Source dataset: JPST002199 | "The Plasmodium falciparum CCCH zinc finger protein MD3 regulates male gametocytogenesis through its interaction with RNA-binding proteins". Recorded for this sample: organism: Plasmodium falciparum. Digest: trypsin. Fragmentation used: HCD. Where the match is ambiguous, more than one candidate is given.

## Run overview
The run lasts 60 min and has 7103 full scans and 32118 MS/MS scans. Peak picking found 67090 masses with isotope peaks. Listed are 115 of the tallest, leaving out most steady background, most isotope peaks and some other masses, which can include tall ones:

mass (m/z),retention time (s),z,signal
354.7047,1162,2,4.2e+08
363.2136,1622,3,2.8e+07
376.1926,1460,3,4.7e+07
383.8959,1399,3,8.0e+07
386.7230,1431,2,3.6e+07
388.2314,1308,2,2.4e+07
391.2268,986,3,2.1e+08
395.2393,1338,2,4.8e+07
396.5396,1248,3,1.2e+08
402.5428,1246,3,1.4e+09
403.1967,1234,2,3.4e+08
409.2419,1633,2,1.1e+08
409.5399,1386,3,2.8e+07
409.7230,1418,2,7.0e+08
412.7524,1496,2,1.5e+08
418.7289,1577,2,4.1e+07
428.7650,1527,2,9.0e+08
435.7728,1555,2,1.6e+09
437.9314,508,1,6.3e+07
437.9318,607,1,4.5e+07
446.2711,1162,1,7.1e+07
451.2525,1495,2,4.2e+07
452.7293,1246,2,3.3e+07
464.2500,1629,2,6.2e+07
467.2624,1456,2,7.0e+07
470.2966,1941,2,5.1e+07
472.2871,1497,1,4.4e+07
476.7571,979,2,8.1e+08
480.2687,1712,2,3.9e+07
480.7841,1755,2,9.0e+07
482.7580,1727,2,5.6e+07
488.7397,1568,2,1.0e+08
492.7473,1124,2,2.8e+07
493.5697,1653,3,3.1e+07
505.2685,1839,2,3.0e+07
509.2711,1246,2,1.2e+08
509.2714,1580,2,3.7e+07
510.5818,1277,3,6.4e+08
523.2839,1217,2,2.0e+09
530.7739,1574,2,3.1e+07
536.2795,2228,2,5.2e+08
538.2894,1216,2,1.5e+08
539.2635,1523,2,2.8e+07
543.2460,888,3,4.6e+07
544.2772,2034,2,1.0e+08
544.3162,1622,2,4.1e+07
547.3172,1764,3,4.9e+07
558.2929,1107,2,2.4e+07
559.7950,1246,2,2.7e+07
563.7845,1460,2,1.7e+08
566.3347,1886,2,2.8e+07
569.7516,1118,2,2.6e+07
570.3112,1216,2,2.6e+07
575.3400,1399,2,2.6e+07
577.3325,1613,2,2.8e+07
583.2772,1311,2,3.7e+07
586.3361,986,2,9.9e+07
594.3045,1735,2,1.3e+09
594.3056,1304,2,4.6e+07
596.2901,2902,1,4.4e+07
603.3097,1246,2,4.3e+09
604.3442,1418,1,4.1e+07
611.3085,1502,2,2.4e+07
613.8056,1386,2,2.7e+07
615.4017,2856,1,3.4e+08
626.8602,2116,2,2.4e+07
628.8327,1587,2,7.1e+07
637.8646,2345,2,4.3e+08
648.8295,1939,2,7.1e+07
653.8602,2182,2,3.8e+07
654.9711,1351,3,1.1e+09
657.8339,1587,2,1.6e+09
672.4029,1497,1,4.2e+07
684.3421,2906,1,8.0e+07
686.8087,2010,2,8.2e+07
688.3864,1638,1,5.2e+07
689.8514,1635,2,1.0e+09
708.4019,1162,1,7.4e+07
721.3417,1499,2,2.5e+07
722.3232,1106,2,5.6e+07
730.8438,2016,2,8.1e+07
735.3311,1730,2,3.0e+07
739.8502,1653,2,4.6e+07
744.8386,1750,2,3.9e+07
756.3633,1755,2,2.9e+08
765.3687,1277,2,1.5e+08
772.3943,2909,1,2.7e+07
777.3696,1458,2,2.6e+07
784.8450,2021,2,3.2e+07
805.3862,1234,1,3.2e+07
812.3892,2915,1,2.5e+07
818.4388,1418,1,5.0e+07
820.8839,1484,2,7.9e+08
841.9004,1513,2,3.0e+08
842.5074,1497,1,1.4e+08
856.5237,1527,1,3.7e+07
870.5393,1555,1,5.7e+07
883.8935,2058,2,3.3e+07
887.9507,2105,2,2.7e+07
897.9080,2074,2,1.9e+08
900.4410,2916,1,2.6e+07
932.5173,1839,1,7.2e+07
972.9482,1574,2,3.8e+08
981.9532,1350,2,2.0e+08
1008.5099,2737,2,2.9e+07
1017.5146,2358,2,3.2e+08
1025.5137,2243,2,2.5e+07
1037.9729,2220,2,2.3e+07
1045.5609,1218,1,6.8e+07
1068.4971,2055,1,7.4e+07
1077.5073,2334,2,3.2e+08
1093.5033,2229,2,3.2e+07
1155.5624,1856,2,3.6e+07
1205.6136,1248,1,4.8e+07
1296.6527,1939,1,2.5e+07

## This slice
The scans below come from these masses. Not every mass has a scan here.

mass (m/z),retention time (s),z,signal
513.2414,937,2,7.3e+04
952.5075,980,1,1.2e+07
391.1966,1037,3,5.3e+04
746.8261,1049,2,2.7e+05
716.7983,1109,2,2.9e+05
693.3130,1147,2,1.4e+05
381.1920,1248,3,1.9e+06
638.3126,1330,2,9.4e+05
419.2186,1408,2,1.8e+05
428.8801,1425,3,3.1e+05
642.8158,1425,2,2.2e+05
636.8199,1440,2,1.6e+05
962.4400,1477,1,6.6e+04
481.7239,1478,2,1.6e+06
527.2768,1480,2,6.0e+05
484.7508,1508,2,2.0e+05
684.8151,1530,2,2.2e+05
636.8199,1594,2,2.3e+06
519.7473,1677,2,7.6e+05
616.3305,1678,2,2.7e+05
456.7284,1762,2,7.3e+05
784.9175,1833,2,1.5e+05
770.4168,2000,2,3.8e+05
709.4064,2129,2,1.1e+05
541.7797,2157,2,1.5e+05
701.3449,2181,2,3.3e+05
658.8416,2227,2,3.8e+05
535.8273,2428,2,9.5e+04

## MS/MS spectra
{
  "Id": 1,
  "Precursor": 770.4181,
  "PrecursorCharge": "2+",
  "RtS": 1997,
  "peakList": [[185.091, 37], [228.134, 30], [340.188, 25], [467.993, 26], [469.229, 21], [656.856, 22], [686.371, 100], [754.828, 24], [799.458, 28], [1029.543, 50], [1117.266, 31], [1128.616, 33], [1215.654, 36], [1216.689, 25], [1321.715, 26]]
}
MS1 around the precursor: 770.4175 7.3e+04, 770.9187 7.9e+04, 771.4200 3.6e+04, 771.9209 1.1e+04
Fragment matches:
686.371: y6
799.458: y7
1029.543: y9
1128.616: y10
1215.654: y11
656.856: y12(2+)
228.134: b2
185.091: internal-PS
340.188: internal-EIP
469.229: internal-PLEE
Likeliest peptide: LNPSVTEIPLEEAK (90%)

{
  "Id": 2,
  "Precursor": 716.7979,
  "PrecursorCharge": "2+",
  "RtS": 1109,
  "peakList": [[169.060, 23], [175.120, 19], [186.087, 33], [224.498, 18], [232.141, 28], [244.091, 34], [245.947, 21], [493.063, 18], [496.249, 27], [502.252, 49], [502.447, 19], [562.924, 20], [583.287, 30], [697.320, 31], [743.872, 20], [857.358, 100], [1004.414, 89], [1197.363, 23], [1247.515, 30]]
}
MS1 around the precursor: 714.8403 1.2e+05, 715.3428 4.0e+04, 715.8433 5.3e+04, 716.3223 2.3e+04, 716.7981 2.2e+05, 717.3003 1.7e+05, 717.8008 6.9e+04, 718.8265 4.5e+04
Fragment matches:
175.120: y1
232.141: y2
496.249: y4
583.287: y5
697.320: y6
857.358: y7
1004.414: y8
1247.515: y10
186.087: b2
169.060: b2-17
244.091: internal-QD
Likeliest peptide: GQDQFC[Carbamidomethyl]NSTYGR (99%)

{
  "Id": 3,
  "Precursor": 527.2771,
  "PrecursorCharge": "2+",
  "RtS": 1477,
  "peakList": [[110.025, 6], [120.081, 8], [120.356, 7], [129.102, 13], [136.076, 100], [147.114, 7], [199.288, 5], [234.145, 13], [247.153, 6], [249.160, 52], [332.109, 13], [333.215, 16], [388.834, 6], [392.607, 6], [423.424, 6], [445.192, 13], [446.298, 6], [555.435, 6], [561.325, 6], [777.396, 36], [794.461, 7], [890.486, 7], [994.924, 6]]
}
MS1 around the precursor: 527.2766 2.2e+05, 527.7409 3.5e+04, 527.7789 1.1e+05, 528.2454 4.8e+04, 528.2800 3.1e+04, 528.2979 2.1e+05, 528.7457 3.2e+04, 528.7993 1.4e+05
Fragment matches:
147.114: y1
234.145: y2
333.215: y3
446.298: y4
561.325: y5
777.396: y7
890.486: y8
129.102: y1-18
249.160: a2
332.109: internal-SED
445.192: internal-LSED
136.076: Y immonium
Likeliest peptide: YLSEDIVSK (99%)

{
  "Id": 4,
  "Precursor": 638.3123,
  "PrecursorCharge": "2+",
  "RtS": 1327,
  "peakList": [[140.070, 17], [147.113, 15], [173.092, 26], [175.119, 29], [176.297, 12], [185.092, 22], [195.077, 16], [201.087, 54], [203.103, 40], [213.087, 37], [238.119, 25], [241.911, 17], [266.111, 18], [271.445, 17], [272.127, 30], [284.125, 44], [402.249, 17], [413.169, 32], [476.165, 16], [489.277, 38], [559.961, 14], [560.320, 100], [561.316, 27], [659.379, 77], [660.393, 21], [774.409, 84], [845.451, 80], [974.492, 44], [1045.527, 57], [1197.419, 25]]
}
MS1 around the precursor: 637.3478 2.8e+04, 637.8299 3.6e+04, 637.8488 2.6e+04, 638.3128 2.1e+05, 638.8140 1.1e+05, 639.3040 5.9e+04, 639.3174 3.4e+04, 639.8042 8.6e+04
Fragment matches:
175.119: y1
402.249: y3
489.277: y4
560.320: y5
659.379: y6
774.409: y7
845.451: y8
974.492: y9
1045.527: y10
213.087: b2-18
284.125: b3-18
413.169: b4-18
203.103: a2
173.092: internal-TA
201.087: internal-AE
Likeliest peptide: ETAEADVASLNR (99%)

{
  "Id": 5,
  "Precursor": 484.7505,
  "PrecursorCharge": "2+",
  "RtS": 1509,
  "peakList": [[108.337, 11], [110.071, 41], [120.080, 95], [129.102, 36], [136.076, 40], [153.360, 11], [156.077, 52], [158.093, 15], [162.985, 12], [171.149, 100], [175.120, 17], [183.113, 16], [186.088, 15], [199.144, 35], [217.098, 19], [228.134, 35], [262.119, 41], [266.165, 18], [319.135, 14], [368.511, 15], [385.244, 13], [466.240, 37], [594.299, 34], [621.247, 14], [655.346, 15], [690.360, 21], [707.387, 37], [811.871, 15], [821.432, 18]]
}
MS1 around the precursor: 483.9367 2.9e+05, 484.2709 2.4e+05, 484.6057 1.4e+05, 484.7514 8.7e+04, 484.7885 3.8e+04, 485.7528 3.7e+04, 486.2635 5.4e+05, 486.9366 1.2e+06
Fragment matches:
175.120: y1
466.240: y4
594.299: y5
707.387: y6
821.432: y7
262.119: b2
158.093: y1-17
690.360: y6-17
228.134: internal-NI
120.080: F immonium
136.076: Y immonium
Likeliest peptide: FNIQAGYR (99%)

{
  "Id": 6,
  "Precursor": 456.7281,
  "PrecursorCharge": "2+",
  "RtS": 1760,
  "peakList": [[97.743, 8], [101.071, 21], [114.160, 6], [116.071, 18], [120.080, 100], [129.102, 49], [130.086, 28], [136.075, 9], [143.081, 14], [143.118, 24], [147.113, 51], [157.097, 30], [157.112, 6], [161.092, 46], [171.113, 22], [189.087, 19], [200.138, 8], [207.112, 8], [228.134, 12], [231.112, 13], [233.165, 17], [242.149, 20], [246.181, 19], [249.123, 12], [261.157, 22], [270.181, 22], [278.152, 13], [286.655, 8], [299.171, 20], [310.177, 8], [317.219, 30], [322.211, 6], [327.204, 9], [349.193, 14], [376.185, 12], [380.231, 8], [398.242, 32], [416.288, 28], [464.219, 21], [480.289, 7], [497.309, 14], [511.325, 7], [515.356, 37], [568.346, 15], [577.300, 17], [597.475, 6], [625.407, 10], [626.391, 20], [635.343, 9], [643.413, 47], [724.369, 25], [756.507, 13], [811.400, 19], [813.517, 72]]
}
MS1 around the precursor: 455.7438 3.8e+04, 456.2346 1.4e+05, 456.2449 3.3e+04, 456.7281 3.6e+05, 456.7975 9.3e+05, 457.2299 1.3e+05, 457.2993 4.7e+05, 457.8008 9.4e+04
Fragment matches:
147.113: y1
278.152: y2
349.193: y3
464.219: y4
577.300: y5
724.369: y6
811.400: y7
189.087: b2
129.102: y1-18
130.086: y1-17
161.092: a2
376.185: internal-FID
120.080: F immonium
Likeliest peptide: TSFIDAMK (99%)
Probably mixed in: VGLQVVAVK, charge 2, m/z 456.80; its peaks: b2 157.097, y2 246.181, b3 270.181, y3 317.219, b4 398.242, y4 416.288, b5 497.309, y5 515.356, y6 643.413, y8 813.517

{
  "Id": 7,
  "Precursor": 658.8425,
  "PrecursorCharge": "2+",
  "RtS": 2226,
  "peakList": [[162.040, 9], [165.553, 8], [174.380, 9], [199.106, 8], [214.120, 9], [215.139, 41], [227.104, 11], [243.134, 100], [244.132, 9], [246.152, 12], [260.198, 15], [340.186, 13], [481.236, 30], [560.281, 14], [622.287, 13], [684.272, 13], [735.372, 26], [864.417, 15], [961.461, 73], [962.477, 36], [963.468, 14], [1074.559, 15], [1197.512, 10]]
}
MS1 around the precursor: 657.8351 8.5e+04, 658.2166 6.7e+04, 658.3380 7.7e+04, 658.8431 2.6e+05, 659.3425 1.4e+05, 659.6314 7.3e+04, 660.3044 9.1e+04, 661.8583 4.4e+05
Fragment matches:
260.198: y2
622.287: y5
735.372: y6
864.417: y7
961.461: y8
481.236: y8(2+)
1074.559: y9
243.134: b2
215.139: a2
199.106: internal-PE-28
227.104: internal-PE
340.186: internal-ELP
Likeliest peptide: LELPELC[Carbamidomethyl]SDLK (99%)

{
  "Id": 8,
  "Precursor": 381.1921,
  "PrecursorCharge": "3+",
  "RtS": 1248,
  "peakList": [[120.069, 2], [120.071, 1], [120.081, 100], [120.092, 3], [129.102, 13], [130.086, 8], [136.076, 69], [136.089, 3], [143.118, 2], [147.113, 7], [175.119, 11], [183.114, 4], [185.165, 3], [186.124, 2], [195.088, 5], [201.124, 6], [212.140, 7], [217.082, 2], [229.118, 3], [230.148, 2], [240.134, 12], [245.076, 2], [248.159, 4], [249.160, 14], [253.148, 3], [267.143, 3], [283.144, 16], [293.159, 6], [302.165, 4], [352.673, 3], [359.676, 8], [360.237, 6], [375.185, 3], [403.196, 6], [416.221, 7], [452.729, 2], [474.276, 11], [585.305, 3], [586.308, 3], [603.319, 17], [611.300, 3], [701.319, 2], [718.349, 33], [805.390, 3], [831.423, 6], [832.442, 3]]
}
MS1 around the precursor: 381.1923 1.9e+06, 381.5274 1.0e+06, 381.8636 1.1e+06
Fragment matches:
175.119: y1
360.237: y3
474.276: y4
603.319: y5
302.165: y5(2+)
718.349: y6
359.676: y6(2+)
831.423: y7
416.221: y7(2+)
585.305: y5-18
293.159: y5-18(2+)
701.319: y6-17
283.144: a2
375.185: p-18(3+)
186.124: internal-GK
201.124: internal-LD-28
217.082: internal-DE-28
229.118: internal-LD
245.076: internal-DE
120.081: F immonium
136.076: Y immonium
Likeliest peptide: FYLDENGKR (99%)

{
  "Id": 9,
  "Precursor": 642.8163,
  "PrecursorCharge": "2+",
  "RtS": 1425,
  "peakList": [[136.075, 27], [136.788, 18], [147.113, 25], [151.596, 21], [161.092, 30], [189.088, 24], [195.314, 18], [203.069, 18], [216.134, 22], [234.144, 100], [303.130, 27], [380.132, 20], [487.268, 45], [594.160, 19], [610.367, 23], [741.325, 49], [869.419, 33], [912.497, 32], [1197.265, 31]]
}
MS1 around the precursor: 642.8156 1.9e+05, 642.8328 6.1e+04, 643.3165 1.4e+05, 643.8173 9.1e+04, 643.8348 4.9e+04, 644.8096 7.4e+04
Fragment matches:
147.113: y1
234.144: y2
741.325: y6
869.419: y7
189.088: b2
303.130: b3
216.134: y2-18
161.092: a2
487.268: internal-IKNM
Likeliest peptide: TSNIKNMFDSK (99%)

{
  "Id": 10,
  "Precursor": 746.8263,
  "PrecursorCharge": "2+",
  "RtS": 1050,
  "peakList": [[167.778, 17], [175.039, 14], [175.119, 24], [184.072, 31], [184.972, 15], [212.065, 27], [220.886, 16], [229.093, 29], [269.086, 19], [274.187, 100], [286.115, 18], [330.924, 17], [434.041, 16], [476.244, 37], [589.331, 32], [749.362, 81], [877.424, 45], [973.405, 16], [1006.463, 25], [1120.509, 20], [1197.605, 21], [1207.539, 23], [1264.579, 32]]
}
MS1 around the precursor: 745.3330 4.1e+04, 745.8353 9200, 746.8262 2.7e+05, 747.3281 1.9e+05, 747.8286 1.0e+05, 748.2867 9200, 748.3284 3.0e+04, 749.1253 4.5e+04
Fragment matches:
175.119: y1
274.187: y2
476.244: y4
589.331: y5
749.362: y6
877.424: y7
1006.463: y8
1120.509: y9
1207.539: y10
229.093: b2
286.115: b3
212.065: b2-17
269.086: b3-17
Likeliest peptide: NNGSNEQC[Carbamidomethyl]ISDVR (99%)

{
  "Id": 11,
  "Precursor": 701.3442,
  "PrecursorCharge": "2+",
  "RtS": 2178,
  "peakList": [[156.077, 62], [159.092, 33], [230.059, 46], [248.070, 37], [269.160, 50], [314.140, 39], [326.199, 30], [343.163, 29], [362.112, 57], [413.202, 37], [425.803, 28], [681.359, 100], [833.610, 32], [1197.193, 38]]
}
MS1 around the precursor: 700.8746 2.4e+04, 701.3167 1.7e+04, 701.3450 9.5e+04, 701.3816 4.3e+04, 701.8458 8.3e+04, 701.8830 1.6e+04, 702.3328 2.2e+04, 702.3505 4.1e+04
Fragment matches:
156.077: y1
269.160: y2
681.359: y6
248.070: b2
362.112: b3
230.059: b2-18
413.202: internal-VPDT
Likeliest peptide: C[Carbamidomethyl]SNLFVPDTVIH (90%)

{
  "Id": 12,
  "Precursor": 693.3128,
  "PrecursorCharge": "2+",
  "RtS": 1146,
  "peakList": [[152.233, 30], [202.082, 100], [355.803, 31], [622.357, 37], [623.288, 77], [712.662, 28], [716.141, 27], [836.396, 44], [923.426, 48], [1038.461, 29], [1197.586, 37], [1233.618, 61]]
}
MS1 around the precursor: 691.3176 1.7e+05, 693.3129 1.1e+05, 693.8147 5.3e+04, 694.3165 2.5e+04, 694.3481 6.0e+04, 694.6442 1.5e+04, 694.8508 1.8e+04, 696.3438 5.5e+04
Fragment matches:
623.288: y5
836.396: y7
923.426: y8
202.082: b2
Likeliest peptide: SNFNSNVYNGNR (90%)

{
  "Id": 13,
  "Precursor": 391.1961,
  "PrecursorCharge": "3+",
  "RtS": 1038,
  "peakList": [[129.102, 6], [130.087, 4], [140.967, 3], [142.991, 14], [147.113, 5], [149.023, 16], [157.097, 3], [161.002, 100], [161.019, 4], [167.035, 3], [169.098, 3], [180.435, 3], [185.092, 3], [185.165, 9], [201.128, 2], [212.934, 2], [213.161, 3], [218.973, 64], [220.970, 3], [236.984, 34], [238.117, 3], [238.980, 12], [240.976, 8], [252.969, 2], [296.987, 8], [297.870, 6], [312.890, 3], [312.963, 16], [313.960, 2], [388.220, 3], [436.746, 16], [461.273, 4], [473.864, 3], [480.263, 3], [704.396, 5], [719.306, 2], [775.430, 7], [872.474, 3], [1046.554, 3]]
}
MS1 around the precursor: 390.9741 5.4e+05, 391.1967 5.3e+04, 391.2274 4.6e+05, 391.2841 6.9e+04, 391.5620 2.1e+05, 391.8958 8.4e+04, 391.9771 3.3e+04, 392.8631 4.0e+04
Fragment matches: none
Likeliest peptide: not identified

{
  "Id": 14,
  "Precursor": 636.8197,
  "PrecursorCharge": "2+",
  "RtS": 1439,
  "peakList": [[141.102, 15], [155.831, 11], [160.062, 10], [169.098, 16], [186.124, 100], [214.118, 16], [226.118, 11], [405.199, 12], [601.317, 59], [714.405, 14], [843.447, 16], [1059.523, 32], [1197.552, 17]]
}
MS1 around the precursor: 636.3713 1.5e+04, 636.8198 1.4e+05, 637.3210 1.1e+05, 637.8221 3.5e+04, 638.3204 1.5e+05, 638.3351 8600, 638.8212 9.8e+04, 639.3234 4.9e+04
Fragment matches:
405.199: y3
601.317: y5
714.405: y6
843.447: y7
1059.523: y9
214.118: b2
186.124: a2
Likeliest peptide: NVSEEIPVEEK (99%)

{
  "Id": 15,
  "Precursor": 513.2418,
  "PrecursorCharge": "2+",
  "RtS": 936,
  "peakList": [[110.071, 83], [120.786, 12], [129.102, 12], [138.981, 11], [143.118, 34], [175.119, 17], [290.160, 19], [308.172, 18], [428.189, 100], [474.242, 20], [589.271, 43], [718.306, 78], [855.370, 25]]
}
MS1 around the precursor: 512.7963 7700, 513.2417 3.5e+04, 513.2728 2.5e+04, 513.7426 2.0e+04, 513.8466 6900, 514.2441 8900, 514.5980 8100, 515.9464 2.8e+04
Fragment matches:
175.119: y1
474.242: y4
589.271: y5
718.306: y6
855.370: y7
428.189: y7(2+)
308.172: b3
290.160: b3-18
143.118: a2
110.071: H immonium
Likeliest peptide: GIHEDNANR (99%)

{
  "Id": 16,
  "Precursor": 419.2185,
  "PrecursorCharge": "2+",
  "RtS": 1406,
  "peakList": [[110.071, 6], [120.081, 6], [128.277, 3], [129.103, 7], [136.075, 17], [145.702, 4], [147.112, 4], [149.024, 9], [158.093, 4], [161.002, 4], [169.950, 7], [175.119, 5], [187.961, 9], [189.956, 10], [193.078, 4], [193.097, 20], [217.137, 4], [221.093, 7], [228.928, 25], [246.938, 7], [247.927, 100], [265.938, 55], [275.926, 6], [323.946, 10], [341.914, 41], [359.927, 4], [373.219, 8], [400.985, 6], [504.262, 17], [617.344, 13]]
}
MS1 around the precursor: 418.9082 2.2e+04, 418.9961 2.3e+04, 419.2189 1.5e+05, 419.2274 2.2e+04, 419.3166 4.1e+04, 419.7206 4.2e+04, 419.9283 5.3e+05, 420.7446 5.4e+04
Fragment matches:
175.119: y1
373.219: y3
504.262: y4
617.344: y5
221.093: b2
158.093: y1-17
193.097: a2
136.075: Y immonium
Likeliest peptide: GYIMTPR (95%)

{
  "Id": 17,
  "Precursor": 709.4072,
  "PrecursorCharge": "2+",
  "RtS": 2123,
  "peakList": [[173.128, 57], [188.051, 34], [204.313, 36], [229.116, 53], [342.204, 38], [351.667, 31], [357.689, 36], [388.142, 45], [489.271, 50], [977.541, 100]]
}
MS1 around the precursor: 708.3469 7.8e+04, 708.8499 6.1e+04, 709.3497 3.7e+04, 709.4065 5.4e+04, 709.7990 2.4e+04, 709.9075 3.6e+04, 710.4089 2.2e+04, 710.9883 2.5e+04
Fragment matches:
977.541: y9
489.271: y9(2+)
229.116: b2
342.204: b3
Likeliest peptide: VELVPPTPAEIPR (80%)

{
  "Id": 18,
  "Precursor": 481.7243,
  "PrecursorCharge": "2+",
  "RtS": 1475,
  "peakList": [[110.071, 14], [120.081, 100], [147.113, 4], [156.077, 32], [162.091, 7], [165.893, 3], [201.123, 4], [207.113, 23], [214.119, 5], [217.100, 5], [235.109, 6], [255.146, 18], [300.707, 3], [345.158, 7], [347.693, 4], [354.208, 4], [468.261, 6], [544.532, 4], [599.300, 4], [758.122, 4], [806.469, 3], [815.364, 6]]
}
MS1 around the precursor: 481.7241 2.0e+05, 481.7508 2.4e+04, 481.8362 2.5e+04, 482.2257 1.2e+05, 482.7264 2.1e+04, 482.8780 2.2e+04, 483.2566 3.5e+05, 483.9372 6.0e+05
Fragment matches:
156.077: y1
255.146: y2
354.208: y3
468.261: y4
599.300: y5
815.364: y7
235.109: b2
217.100: b2-18
207.113: a2
214.119: internal-NV
345.158: internal-MNV
110.071: H immonium
120.081: F immonium
Likeliest peptide: FSEMNVVH (99%)

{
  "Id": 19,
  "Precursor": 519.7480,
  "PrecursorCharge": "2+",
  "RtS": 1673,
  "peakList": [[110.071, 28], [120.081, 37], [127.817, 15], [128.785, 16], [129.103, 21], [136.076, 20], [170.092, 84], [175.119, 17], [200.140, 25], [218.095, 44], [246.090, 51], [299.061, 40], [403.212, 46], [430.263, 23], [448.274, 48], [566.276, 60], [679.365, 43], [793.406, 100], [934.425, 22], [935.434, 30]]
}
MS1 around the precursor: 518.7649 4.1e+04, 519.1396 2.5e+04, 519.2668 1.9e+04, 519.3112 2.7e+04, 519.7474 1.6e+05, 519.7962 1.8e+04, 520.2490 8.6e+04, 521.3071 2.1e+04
Fragment matches:
175.119: y1
403.212: y3
566.276: y4
679.365: y5
793.406: y6
246.090: b2
218.095: a2
136.076: Y immonium
Likeliest peptide: NMNIYPMR (99%)

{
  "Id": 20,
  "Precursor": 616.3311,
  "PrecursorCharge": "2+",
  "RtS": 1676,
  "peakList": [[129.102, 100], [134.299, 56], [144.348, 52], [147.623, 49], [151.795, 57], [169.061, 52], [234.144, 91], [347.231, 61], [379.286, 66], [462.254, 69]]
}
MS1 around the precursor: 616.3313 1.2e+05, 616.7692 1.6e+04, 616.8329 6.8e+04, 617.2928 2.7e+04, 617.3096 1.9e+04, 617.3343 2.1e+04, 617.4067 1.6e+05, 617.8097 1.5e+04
Fragment matches:
234.144: y2
347.231: y3
462.254: y4
129.102: y1-18
Likeliest peptide: KNIIDDADISK (75%)

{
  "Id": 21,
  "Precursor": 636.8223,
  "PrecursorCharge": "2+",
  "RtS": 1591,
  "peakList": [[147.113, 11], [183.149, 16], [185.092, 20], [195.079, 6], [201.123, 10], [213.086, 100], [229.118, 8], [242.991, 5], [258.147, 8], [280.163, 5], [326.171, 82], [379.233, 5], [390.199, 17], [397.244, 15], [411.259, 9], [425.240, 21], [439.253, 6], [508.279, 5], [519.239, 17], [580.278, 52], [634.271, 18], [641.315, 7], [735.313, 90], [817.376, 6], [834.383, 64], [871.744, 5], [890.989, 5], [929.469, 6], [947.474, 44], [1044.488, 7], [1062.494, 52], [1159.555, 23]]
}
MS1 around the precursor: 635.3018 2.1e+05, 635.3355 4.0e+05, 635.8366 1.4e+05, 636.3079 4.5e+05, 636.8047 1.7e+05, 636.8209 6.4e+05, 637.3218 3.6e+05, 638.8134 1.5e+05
Fragment matches:
147.113: y1
390.199: y3
519.239: y4
634.271: y5
735.313: y6
834.383: y7
947.474: y8
1062.494: y9
1159.555: y10
580.278: y10(2+)
326.171: b3
439.253: b4
258.147: y2-18
929.469: y8-18
1044.488: y9-18
183.149: a2
411.259: a4
185.092: internal-PD-28
201.123: internal-VT
213.086: internal-PD
229.118: internal-DL
425.240: internal-PDLV
641.315: internal-PDLVTD
Likeliest peptide: IPDLVTDENEK (99%)

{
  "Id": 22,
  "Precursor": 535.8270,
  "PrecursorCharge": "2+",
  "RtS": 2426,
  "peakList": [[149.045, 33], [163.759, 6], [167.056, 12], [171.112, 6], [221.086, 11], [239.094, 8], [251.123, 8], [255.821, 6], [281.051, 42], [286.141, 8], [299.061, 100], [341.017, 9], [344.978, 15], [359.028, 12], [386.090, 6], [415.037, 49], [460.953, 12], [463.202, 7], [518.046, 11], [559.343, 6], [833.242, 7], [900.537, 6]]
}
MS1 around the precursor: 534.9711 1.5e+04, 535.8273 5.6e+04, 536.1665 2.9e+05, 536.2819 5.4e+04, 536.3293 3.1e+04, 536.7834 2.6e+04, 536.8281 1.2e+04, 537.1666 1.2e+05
Fragment matches:
559.343: y5
900.537: y8
171.112: b2
286.141: b3
Likeliest peptide: IGDLLGIIEK (90%)

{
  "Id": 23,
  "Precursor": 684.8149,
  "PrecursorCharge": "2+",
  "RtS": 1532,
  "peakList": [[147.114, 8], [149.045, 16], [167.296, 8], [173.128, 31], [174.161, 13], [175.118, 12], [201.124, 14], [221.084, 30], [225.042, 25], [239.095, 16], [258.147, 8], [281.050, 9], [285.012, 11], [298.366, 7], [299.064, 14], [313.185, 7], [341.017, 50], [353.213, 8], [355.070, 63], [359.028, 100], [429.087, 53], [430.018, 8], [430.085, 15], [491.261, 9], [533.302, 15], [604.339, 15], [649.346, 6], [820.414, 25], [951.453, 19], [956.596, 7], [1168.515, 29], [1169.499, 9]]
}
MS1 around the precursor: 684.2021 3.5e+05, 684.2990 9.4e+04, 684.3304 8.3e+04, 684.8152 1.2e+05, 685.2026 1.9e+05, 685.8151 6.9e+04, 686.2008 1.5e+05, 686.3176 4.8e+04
Fragment matches:
175.118: y1
491.261: y4
604.339: y5
820.414: y7
951.453: y8
1168.515: y10
201.124: b2
258.147: b3
173.128: a2
Likeliest peptide: SLGC[Carbamidomethyl]MSELQTSR (99%)

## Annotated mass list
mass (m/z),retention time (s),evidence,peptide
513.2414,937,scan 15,GIHEDNANR
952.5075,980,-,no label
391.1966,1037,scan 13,no label
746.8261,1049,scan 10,NNGSNEQC[Carbamidomethyl]ISDVR
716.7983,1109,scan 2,GQDQFC[Carbamidomethyl]NSTYGR
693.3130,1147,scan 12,SNFNSNVYNGNR
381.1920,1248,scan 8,FYLDENGKR
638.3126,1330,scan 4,ETAEADVASLNR
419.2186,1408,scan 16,GYIMTPR
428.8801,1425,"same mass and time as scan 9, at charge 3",TSNIKNMFDSK
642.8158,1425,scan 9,TSNIKNMFDSK
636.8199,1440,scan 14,NVSEEIPVEEK
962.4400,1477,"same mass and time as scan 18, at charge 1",FSEMNVVH
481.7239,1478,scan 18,FSEMNVVH
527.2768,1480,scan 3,YLSEDIVSK
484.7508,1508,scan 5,FNIQAGYR
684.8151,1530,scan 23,SLGC[Carbamidomethyl]MSELQTSR
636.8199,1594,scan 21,IPDLVTDENEK
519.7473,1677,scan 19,NMNIYPMR
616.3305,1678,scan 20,KNIIDDADISK (uncertain)
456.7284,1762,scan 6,TSFIDAMK
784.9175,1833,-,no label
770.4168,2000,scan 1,LNPSVTEIPLEEAK
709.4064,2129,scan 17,VELVPPTPAEIPR (uncertain)
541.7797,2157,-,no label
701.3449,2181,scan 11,C[Carbamidomethyl]SNLFVPDTVIH
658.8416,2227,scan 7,LELPELC[Carbamidomethyl]SDLK
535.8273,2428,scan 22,IGDLLGIIEK